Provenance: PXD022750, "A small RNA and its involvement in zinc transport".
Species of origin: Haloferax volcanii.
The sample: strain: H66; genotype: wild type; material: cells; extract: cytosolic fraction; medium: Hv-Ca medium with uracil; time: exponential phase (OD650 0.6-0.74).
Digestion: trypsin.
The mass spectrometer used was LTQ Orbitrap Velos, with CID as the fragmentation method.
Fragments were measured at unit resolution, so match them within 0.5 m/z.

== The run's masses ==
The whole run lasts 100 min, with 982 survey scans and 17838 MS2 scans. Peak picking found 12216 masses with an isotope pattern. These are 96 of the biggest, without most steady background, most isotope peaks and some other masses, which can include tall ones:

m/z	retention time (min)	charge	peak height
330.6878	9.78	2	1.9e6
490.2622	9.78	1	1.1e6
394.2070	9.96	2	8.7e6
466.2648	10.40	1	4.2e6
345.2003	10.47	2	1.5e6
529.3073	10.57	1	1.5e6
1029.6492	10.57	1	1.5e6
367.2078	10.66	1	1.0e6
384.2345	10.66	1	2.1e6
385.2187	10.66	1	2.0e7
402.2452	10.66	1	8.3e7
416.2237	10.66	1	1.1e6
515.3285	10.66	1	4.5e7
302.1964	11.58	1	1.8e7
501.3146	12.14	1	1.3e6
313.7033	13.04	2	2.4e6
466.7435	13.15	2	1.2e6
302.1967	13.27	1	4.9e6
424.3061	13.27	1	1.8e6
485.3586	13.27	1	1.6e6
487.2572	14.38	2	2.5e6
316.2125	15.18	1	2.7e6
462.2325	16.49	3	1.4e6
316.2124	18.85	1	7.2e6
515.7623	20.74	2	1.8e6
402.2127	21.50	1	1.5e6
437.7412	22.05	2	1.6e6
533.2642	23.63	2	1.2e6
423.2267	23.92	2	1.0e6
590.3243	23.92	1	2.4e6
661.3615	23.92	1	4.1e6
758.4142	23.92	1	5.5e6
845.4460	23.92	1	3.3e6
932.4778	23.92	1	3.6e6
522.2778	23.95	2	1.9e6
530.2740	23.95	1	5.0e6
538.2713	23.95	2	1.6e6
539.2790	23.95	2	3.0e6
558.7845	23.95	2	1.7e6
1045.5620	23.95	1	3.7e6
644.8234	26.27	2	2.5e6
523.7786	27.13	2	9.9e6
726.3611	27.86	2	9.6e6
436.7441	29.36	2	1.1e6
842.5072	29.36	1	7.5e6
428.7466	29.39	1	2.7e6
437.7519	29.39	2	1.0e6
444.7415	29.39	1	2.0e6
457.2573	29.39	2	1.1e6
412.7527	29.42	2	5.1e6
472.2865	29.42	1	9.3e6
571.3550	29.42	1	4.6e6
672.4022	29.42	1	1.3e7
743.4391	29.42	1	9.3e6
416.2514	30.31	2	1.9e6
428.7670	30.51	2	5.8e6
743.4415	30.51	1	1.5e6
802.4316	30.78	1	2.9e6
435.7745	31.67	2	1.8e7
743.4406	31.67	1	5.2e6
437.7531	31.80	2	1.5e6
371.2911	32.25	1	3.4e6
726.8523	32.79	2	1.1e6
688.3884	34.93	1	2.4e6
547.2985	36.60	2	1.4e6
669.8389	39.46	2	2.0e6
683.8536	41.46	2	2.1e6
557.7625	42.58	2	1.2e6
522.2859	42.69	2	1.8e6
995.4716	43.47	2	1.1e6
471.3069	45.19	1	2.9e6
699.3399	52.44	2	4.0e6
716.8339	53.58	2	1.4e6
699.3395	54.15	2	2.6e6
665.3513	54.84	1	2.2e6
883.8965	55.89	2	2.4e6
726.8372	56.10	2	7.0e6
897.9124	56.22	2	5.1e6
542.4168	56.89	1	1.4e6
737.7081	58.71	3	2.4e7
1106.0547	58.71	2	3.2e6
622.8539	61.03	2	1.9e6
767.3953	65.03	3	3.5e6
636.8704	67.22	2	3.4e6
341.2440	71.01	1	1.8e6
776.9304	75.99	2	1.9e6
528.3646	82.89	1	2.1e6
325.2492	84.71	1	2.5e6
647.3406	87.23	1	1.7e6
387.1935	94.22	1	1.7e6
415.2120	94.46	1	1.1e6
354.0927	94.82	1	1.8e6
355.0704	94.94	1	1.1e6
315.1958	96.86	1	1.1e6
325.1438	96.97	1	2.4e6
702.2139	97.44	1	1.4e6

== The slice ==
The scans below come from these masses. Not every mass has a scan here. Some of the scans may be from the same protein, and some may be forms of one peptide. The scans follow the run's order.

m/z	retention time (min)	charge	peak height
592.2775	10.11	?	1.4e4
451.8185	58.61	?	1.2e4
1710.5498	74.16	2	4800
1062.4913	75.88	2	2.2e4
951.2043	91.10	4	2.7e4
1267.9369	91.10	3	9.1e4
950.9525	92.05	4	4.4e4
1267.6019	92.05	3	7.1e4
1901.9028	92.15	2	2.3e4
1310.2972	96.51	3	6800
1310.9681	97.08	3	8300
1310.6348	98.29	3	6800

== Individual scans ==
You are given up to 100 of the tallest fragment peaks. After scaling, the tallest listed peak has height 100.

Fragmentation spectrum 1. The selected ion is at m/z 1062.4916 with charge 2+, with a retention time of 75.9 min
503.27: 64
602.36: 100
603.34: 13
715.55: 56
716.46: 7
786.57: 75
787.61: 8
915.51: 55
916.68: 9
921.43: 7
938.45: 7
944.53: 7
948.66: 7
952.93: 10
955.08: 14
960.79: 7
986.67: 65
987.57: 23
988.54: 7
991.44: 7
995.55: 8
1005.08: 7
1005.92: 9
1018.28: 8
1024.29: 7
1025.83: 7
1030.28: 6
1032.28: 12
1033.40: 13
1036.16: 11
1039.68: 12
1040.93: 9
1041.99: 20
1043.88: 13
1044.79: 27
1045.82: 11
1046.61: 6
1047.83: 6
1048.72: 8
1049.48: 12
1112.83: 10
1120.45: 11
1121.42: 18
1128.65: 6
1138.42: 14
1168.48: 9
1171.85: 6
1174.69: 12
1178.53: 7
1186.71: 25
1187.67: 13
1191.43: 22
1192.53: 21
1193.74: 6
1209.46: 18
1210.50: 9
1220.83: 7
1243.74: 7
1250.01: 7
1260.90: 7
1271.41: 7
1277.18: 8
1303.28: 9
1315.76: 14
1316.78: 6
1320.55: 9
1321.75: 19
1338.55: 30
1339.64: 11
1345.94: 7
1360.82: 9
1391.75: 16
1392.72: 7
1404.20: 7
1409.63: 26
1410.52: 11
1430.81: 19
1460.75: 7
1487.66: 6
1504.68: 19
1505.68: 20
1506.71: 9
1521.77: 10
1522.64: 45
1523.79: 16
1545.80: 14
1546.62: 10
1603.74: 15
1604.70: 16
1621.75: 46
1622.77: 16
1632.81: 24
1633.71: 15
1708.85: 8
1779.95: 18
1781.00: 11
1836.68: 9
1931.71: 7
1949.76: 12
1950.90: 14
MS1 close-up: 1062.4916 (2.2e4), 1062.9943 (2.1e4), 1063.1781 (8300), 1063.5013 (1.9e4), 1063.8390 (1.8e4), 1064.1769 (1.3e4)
Peptide candidates: {"NTEFSDDEEAAEAIVSQIR": 0.99}
Ion assignments: {"503.27": "y4", "602.36": "y5", "715.55": "y6", "786.57": "y7", "915.51": "y8", "986.67": "y9", "1186.71": "y11", "1315.76": "y12", "1430.81": "y13", "1545.80": "y14", "1632.81": "y15", "1779.95": "y16", "955.08": "y17++", "938.45": "b8", "1138.42": "b10", "1209.46": "b11", "1338.55": "b12", "1409.63": "b13", "1522.64": "b14", "1621.75": "b15", "1708.85": "b16", "1039.68": "y10-H2O", "921.43": "b8-NH3", "1049.48": "b9-H2O", "1120.45": "b10-H2O", "1121.42": "b10-NH3", "1191.43": "b11-H2O", "1320.55": "b12-H2O", "1504.68": "b14-H2O", "1505.68": "b14-NH3", "1603.74": "b15-H2O", "1604.70": "b15-NH3", "603.34": "y5 isotope", "716.46": "y6 isotope", "787.61": "y7 isotope", "916.68": "y8 isotope", "987.57": "y9 isotope", "1187.67": "y11 isotope", "1210.50": "b11 isotope", "1316.78": "y12 isotope", "1339.64": "b12 isotope", "1410.52": "b13 isotope", "1506.71": "b14-NH3 isotope", "1523.79": "b14 isotope", "1546.62": "y14 isotope", "1622.77": "b15 isotope", "1633.71": "y15 isotope", "1781.00": "y16 isotope"}

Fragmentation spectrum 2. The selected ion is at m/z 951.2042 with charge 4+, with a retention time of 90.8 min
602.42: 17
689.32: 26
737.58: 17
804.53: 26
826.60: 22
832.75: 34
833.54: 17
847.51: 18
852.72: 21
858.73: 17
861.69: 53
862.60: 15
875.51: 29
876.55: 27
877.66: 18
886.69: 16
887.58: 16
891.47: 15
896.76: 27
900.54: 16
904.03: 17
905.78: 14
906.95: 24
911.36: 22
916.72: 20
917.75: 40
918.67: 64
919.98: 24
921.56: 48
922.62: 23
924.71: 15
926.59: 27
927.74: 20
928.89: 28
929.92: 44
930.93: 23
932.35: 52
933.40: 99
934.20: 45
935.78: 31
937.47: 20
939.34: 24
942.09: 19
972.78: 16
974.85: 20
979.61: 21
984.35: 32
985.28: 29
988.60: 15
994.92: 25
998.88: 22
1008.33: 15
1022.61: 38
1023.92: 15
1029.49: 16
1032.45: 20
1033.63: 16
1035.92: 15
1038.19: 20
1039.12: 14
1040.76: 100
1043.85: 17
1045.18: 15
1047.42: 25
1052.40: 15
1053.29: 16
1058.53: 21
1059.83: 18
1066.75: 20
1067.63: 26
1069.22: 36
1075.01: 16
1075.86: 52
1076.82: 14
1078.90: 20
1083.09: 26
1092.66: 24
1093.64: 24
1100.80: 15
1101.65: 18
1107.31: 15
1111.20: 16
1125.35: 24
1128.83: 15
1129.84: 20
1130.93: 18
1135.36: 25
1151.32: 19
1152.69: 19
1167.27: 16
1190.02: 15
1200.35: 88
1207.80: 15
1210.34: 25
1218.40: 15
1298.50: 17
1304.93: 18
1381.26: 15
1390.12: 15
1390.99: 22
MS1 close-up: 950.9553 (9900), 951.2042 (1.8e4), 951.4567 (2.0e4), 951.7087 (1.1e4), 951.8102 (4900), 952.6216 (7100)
Peptide candidates: {"DVFGNVEAFLDSEEVSDLIGSELELAFADSPSDVGK selected as M+1": 0.55, "DVFGDVEAFLDSEEVSDLIGSELELAFADSPSDVGK": 0.35}
Ion assignments, taking the likeliest candidate: {"602.42": "y6", "689.32": "y7", "804.53": "y8", "875.51": "y9", "1022.61": "y10", "861.69": "y17++", "974.85": "y19++", "1075.86": "y21++", "1125.35": "y22++", "979.61": "b9", "1092.66": "b10", "1207.80": "b11", "984.35": "b18++", "1040.76": "b19++", "1069.22": "b20++"}

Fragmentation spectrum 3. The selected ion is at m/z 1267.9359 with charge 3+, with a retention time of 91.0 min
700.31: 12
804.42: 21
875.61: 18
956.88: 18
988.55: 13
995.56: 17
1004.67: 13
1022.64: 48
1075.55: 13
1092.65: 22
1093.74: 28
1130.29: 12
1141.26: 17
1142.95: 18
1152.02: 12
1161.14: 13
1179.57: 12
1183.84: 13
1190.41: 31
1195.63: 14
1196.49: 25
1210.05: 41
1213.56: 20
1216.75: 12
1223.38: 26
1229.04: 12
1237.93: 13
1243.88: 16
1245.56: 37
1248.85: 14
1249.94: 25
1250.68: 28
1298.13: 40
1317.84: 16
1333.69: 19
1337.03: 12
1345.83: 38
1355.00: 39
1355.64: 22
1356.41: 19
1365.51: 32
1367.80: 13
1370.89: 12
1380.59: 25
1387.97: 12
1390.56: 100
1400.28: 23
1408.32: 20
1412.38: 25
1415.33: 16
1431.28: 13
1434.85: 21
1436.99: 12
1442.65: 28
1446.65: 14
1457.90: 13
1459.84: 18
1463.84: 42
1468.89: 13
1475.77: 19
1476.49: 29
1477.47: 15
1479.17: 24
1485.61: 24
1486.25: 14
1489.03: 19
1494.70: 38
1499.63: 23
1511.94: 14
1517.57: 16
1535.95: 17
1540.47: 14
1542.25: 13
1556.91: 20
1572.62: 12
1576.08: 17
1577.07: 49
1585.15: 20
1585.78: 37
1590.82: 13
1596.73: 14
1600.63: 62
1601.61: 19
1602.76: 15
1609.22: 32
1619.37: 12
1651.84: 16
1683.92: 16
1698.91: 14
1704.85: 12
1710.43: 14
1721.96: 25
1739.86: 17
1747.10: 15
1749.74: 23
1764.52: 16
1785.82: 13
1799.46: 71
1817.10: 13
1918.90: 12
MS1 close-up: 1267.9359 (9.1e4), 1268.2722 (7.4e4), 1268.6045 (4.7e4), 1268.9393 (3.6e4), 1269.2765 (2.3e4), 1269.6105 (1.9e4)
Peptide candidates: {"DVFGNVEAFLDSEEVSDLIGSELELAFADSPSDVGK selected as M+1": 0.80, "DVFGDVEAFLDSEEVSDLIGSELELAFADSPSDVGK": 0.05}
Ion assignments, taking the likeliest candidate: {"804.42": "y8", "875.61": "y9", "1022.64": "y10", "1093.74": "y11", "1721.96": "y17", "1485.61": "y28++", "1092.65": "b10", "1651.84": "b15", "1355.00": "b25++", "1390.56": "b26++", "1463.84": "b27++", "1499.63": "b28++", "1556.91": "b29++", "1600.63": "b30++", "1799.46": "b34++", "1345.83": "b25-H2O++"}

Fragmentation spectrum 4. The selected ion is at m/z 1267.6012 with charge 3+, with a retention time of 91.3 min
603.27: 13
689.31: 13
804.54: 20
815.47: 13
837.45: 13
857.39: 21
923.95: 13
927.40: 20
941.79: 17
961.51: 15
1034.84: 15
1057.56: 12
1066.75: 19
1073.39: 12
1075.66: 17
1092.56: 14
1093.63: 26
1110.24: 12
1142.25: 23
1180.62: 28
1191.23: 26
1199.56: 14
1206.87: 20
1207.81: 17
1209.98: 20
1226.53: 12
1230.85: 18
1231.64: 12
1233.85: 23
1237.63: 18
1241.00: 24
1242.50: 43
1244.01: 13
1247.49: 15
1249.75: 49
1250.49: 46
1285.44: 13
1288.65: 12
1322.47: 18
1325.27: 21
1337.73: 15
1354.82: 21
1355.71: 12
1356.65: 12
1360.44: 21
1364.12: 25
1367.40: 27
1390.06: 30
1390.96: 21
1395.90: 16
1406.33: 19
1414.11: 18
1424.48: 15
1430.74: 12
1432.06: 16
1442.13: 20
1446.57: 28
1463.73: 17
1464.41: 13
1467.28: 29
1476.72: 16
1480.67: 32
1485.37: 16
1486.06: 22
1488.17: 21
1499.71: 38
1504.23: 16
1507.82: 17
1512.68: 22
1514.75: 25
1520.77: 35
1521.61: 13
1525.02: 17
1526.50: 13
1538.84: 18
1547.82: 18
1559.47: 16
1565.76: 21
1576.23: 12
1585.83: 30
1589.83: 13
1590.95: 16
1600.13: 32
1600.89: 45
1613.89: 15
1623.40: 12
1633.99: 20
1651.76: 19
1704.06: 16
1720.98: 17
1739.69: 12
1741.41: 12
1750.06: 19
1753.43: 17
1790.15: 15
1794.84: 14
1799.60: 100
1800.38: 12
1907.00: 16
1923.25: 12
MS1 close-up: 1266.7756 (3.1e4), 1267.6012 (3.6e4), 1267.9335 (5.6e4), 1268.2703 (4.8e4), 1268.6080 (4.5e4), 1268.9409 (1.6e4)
Peptide candidates: {"DVFGNVEAFLDSEEVSDLIGSELELAFADSPSDVGK": 0.90}
Ion assignments: {"689.31": "y7", "804.54": "y8", "1093.63": "y11", "1485.37": "y28++", "1520.77": "y29++", "1092.56": "b10", "1651.76": "b15", "1233.85": "b23++", "1354.82": "b25++", "1463.73": "b27++", "1499.71": "b28++", "1600.13": "b30++", "1750.06": "b33++", "1799.60": "b34++", "857.39": "y9-H2O", "1430.74": "y14-H2O", "961.51": "b9-H2O"}

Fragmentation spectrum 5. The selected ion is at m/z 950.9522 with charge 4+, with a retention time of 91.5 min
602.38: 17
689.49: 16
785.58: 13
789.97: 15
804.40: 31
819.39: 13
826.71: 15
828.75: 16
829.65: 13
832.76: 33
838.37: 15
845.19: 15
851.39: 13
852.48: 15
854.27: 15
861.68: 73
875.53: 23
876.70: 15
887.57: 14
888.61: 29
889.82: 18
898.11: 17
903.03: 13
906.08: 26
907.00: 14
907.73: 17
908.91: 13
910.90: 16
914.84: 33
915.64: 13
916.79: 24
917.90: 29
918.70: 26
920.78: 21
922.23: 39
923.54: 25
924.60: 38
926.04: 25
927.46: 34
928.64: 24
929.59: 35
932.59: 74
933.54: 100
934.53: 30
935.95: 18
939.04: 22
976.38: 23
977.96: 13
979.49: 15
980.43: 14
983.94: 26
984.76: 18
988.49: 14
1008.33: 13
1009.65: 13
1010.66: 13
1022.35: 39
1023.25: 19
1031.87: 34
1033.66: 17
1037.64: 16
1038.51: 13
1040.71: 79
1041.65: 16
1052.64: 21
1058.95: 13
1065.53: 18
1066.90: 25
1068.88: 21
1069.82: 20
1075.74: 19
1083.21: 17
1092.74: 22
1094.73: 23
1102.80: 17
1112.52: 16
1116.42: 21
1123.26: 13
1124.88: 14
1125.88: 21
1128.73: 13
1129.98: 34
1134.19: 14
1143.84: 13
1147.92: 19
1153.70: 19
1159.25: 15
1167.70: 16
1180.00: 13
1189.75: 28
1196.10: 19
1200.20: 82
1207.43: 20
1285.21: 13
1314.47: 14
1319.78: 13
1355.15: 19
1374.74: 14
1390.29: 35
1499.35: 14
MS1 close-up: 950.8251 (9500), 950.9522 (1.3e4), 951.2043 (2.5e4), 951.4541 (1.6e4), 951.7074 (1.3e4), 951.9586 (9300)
Same neutral mass as scan 4, in a different charge state and at about the same time. Recurring here: that scan's b28++, y7 and y8.
Peptide candidates: {"DVFGNVEAFLDSEEVSDLIGSELELAFADSPSDVGK": 0.90}
Ion assignments: {"602.38": "y6", "689.49": "y7", "804.40": "y8", "875.53": "y9", "1022.35": "y10", "861.68": "y17++", "917.90": "y18++", "1075.74": "y21++", "979.49": "b9", "983.94": "b18++", "1040.71": "b19++", "1112.52": "b21++", "1390.29": "b26++", "1499.35": "b28++", "1031.87": "y20++ or b19-H2O++", "876.70": "y9 isotope", "1023.25": "y10 isotope"}

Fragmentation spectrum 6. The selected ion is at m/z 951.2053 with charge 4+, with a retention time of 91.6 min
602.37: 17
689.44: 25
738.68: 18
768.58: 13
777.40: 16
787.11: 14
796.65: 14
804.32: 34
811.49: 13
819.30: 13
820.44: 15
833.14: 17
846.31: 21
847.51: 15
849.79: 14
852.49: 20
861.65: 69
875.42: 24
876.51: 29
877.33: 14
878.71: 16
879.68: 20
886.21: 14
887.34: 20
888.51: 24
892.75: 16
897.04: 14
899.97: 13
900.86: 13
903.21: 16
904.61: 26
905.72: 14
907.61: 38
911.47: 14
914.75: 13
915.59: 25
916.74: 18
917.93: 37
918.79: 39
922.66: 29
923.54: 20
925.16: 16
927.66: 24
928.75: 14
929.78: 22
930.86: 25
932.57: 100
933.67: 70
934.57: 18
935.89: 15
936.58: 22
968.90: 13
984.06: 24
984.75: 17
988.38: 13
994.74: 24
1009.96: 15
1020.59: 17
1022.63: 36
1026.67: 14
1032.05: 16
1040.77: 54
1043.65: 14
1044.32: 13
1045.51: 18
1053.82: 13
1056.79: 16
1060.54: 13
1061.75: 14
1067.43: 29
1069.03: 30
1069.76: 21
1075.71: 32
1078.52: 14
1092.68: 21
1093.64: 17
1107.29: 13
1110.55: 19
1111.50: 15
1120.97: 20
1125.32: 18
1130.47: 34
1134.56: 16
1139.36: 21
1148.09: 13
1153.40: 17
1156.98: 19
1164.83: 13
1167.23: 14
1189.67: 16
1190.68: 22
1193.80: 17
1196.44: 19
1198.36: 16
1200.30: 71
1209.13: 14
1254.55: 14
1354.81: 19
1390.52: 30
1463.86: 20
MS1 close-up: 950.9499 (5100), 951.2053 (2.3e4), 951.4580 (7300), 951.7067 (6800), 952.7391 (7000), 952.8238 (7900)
Peptide candidates: {"DVFGNVEAFLDSEEVSDLIGSELELAFADSPSDVGK selected as M+1": 0.55, "DVFGDVEAFLDSEEVSDLIGSELELAFADSPSDVGK": 0.35}
Ion assignments, taking the likeliest candidate: {"602.37": "y6", "689.44": "y7", "804.32": "y8", "875.42": "y9", "1022.63": "y10", "861.65": "y17++", "917.93": "y18++", "1075.71": "y21++", "1125.32": "y22++", "1092.68": "b10", "984.06": "b18++", "1040.77": "b19++", "1069.03": "b20++", "1354.81": "b25++", "1390.52": "b26++", "1463.86": "b27++"}

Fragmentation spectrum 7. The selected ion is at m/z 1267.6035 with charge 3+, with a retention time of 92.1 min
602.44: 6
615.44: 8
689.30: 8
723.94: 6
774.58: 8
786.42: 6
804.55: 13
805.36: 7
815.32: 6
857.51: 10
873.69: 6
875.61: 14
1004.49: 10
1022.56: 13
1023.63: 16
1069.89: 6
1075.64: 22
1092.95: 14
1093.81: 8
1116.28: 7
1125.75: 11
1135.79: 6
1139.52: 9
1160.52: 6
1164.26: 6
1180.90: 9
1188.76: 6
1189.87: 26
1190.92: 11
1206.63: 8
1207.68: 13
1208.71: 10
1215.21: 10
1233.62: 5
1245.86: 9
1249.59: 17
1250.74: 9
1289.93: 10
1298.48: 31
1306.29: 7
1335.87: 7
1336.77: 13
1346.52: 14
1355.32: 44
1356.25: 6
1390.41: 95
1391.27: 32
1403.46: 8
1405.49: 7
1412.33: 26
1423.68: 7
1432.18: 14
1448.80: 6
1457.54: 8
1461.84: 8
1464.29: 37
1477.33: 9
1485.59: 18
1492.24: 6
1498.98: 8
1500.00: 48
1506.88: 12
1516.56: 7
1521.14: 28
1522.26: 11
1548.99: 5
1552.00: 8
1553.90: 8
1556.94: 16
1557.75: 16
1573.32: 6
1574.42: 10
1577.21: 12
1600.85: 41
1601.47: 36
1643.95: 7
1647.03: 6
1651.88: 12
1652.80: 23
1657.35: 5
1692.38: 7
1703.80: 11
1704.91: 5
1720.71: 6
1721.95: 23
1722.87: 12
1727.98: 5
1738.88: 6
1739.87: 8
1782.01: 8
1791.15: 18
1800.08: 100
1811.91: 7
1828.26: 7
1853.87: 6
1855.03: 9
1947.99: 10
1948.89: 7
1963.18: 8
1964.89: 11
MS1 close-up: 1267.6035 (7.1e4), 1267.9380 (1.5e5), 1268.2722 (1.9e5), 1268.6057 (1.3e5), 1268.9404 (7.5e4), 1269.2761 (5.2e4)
The same precursor as scan 4. The peaks in common include that scan's b15, y7, y8, y28++ and y29++.
Peptide candidates: {"DVFGNVEAFLDSEEVSDLIGSELELAFADSPSDVGK": 0.99}
Ion assignments: {"602.44": "y6", "689.30": "y7", "804.55": "y8", "875.61": "y9", "1022.56": "y10", "1206.63": "y12", "1335.87": "y13", "1448.80": "y14", "1721.95": "y17", "1947.99": "y19", "1485.59": "y28++", "1521.14": "y29++", "1720.71": "y33++", "1207.68": "b11", "1423.68": "b13", "1651.88": "b15", "1738.88": "b16", "1853.87": "b17", "1298.48": "b24++", "1390.41": "b26++", "1556.94": "b29++", "1828.26": "b35++", "786.42": "y8-H2O", "857.51": "y9-H2O", "1188.76": "y12-H2O", "1647.03": "y16-H2O", "1116.28": "y22-H2O++", "1180.90": "y23-H2O++", "615.44": "b6-NH3", "805.36": "y8 isotope", "1208.71": "b11 isotope", "1722.87": "y17 isotope", "1855.03": "b17 isotope", "1948.89": "y19 isotope"}

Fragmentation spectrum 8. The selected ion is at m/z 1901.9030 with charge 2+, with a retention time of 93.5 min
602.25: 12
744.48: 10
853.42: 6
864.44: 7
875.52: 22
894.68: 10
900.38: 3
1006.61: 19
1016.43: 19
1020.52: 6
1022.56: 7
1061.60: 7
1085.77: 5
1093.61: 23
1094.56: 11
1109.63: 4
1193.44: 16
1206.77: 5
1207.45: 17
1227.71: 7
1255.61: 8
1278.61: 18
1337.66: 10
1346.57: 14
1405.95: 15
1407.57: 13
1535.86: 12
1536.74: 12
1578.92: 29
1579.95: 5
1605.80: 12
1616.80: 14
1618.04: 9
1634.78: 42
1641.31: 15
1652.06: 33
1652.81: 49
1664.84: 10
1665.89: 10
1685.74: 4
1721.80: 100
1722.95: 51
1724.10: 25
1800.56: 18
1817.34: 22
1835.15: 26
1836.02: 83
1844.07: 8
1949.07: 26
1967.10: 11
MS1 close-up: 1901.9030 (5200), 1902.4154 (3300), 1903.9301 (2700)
Peptide candidates: {"DVFGNVEAFLDSEEVSDLIGSELELAFADSPSDVGK selected as M+2": 0.85}
Ion assignments: {"602.25": "y6", "875.52": "y9", "1022.56": "y10", "1093.61": "y11", "1206.77": "y12", "1664.84": "y16", "1721.80": "y17", "1835.15": "y18", "1207.45": "b11", "1652.06": "b15", "1967.10": "b18", "744.48": "b7-NH3", "1535.86": "b14-NH3", "1836.02": "b17-H2O", "1949.07": "b18-H2O", "1634.78": "b15-NH3 or y31++", "1094.56": "y11 isotope", "1536.74": "b14-NH3 isotope", "1665.89": "y16 isotope", "1722.95": "y17 isotope"}

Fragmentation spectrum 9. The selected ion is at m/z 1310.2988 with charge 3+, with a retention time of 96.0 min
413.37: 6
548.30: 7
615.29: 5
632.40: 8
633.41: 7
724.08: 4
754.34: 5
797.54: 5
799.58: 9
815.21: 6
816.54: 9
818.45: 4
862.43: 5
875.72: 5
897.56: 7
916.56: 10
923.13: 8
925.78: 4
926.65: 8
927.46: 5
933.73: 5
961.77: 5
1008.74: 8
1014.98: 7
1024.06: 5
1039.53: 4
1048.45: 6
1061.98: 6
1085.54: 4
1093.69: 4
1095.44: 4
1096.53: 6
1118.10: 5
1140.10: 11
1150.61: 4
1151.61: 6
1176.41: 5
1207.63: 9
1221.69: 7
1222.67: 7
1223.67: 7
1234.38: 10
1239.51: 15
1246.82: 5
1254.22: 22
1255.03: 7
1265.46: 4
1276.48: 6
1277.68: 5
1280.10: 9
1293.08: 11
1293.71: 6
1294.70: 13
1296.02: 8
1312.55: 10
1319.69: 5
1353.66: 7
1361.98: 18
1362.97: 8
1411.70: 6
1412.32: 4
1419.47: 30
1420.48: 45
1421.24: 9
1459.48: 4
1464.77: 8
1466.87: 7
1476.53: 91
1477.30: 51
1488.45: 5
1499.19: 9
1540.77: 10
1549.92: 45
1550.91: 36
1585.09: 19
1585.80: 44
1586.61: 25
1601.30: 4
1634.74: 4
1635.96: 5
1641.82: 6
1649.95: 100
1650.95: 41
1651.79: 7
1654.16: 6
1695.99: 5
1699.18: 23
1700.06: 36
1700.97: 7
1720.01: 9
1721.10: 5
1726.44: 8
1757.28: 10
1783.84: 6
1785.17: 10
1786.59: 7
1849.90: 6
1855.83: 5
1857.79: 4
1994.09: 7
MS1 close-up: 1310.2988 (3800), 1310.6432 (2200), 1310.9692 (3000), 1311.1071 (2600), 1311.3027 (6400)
Against scan 7, the neutral mass is about 128.09 Da heavier. The peaks in common include that scan's b11. Moved by the same mass, divided by the ion's charge: scan 7's y10 to 1150.61 (y11 here), y17 to 1849.90 (y18 here), y29++ to 1585.09 (y30++ here).
Peptide candidates: {"DVFGNVEAFLDSEEVSDLIGSELELAFADSPSDVGKK": 0.90}
Ion assignments: {"1150.61": "y11", "1221.69": "y12", "1849.90": "y18", "1361.98": "y26++", "1419.47": "y27++", "1585.09": "y30++", "1699.18": "y32++", "632.40": "b6", "1207.63": "b11", "1294.70": "b12", "1499.19": "b28++", "413.37": "y4-H2O", "799.58": "y8-H2O", "916.56": "y18-H2O++", "1634.74": "b15-NH3"}

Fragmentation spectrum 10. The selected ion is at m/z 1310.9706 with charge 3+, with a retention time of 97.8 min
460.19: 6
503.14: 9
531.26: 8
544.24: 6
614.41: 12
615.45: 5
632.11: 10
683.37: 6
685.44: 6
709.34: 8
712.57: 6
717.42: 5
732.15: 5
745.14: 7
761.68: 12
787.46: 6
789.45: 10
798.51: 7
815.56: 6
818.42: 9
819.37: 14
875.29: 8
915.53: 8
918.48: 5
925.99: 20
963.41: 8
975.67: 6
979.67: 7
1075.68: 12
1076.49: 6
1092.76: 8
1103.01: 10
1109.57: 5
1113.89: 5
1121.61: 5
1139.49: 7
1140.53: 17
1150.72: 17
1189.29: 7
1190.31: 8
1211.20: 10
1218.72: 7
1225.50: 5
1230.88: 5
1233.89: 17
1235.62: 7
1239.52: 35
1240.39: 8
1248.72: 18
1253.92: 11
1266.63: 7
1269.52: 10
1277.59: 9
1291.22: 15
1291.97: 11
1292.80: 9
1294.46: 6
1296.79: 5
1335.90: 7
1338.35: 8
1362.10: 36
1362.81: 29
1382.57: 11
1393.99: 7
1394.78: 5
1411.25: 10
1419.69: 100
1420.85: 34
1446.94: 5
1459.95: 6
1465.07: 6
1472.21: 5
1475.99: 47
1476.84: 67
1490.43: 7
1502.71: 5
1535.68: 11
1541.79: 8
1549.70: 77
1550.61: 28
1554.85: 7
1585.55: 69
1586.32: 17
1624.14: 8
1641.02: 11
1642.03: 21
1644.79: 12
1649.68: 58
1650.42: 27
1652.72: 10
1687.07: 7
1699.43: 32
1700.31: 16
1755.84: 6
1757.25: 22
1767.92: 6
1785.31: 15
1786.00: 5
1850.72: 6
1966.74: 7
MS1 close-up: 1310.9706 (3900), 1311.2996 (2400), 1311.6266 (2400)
Peptide candidates: {"DVFGNVEAFLDSEEVSDLIGSELELAFADSPSDVGKK selected as M+2": 0.90}
Ion assignments: {"1150.72": "y11", "1139.49": "y22++", "1189.29": "y23++", "1253.92": "y24++", "1362.10": "y26++", "1475.99": "y28++", "1549.70": "y29++", "1649.68": "y31++", "1755.84": "y33++", "632.11": "b6", "1092.76": "b10", "1294.46": "b12", "1966.74": "b18", "1233.89": "b23++", "915.53": "y9-NH3", "614.41": "b6-H2O", "1277.59": "b12-NH3", "1535.68": "b14-NH3", "615.45": "b6-H2O isotope"}

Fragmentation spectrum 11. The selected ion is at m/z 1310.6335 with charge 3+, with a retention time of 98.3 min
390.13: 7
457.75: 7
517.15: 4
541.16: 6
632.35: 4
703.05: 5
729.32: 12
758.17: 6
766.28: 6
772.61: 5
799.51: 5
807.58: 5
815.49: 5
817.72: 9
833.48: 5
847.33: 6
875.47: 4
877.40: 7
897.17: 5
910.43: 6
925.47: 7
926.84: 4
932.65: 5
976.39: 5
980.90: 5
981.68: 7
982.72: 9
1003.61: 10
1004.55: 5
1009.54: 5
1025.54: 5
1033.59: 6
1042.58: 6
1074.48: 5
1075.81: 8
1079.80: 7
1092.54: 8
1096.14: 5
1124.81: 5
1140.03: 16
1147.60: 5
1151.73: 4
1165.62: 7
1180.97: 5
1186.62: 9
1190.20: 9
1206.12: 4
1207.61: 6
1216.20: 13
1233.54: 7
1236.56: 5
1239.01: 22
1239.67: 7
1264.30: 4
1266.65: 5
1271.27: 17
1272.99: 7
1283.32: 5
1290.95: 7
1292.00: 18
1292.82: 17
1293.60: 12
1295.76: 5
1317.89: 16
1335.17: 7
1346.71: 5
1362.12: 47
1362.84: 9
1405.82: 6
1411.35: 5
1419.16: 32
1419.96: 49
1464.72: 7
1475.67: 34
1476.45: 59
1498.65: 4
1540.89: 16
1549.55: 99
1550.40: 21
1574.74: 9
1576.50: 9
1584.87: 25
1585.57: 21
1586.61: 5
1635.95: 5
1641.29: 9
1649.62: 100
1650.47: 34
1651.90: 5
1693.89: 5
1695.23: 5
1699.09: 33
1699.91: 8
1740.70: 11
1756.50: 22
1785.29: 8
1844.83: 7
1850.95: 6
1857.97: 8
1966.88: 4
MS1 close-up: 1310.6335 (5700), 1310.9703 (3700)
Peptide candidates: {"DVFGNVEAFLDSEEVSDLIGSELELAFADSPSDVGKK selected as M+1": 0.85}
Ion assignments: {"932.65": "y9", "1003.61": "y10", "925.47": "y18++", "1096.14": "y21++", "1140.03": "y22++", "1362.12": "y26++", "1419.16": "y27++", "1475.67": "y28++", "1549.55": "y29++", "1584.87": "y30++", "1649.62": "y31++", "1699.09": "y32++", "1190.20": "y34+++", "1857.97": "y35++", "1239.01": "y35+++", "632.35": "b6", "1092.54": "b10", "1207.61": "b11", "1651.90": "b15", "1966.88": "b18", "799.51": "y8-H2O", "1074.48": "b10-H2O", "1740.70": "b33-H2O++", "1004.55": "y10 isotope"}

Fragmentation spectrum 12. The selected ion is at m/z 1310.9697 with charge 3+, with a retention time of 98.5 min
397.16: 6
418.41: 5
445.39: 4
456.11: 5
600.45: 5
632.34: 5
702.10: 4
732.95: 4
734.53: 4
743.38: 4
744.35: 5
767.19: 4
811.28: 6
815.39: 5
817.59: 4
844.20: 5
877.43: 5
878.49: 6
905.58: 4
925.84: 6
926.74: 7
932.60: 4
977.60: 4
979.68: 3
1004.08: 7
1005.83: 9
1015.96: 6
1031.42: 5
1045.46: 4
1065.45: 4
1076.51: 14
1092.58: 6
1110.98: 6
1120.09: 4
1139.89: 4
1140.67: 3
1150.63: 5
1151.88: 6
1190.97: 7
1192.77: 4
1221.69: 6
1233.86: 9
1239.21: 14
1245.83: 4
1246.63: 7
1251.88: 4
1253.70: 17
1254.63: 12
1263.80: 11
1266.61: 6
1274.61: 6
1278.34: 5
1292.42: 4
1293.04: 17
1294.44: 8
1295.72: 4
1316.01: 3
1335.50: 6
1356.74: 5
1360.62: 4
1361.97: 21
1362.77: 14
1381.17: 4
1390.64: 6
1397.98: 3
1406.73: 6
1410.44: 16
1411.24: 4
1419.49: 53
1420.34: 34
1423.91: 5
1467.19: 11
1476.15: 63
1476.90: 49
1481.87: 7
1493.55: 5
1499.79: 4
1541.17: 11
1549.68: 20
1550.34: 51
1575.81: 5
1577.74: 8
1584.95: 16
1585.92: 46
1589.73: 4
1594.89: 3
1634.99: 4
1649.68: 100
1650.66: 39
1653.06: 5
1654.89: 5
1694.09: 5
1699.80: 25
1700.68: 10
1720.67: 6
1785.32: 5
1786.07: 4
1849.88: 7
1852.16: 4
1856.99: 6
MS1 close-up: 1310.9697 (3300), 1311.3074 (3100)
Peptide candidates: {"DVFGNVEAFLDSEEVSDLIGSELELAFADSPSDVGKK selected as M+2": 0.85}
Ion assignments: {"932.60": "y9", "1150.63": "y11", "1221.69": "y12", "1849.88": "y18", "1253.70": "y24++", "1361.97": "y26++", "1419.49": "y27++", "1476.15": "y28++", "1549.68": "y29++", "1584.95": "y30++", "1649.68": "y31++", "1239.21": "y35+++", "632.34": "b6", "1092.58": "b10", "1294.44": "b12", "1233.86": "b23++", "1410.44": "y27-H2O++", "743.38": "b7-H2O", "744.35": "b7-NH3", "815.39": "b8-NH3", "1467.19": "y28-NH3++ or y28-H2O++"}

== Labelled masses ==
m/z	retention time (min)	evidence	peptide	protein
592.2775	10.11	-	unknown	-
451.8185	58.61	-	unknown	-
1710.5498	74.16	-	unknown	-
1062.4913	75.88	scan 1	NTEFSDDEEAAEAIVSQIR	Vitamin B12-dependent ribonucleotide reductase (A0A8T5CFG5)
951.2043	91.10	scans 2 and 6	DVFGNVEAFLDSEEVSDLIGSELELAFADSPSDVGK selected as M+1 (uncertain)	Vitamin B12-dependent ribonucleotide reductase (A0A8T5CFG5), if the peptide is right
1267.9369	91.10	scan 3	DVFGNVEAFLDSEEVSDLIGSELELAFADSPSDVGK selected as M+1 (uncertain)	Vitamin B12-dependent ribonucleotide reductase (A0A8T5CFG5), if the peptide is right
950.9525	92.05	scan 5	DVFGNVEAFLDSEEVSDLIGSELELAFADSPSDVGK	Vitamin B12-dependent ribonucleotide reductase (A0A8T5CFG5)
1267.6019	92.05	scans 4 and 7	DVFGNVEAFLDSEEVSDLIGSELELAFADSPSDVGK	Vitamin B12-dependent ribonucleotide reductase (A0A8T5CFG5)
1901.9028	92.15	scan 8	DVFGNVEAFLDSEEVSDLIGSELELAFADSPSDVGK selected as M+2	Vitamin B12-dependent ribonucleotide reductase (A0A8T5CFG5)
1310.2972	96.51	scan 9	DVFGNVEAFLDSEEVSDLIGSELELAFADSPSDVGKK	Vitamin B12-dependent ribonucleotide reductase (A0A8T5CFG5)
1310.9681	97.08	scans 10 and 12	DVFGNVEAFLDSEEVSDLIGSELELAFADSPSDVGKK selected as M+2	Vitamin B12-dependent ribonucleotide reductase (A0A8T5CFG5)
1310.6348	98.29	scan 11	DVFGNVEAFLDSEEVSDLIGSELELAFADSPSDVGKK selected as M+1	Vitamin B12-dependent ribonucleotide reductase (A0A8T5CFG5)

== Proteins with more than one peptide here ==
- Scans 1, 4, 5, 7, 8, 9, 10, 11 and 12: 3 peptides of Vitamin B12-dependent ribonucleotide reductase (JK351_13515, A0A8T5CFG5). These scans cover residues 789-844 of its 1033 residues. Scans 2, 3 and 6 may belong here too.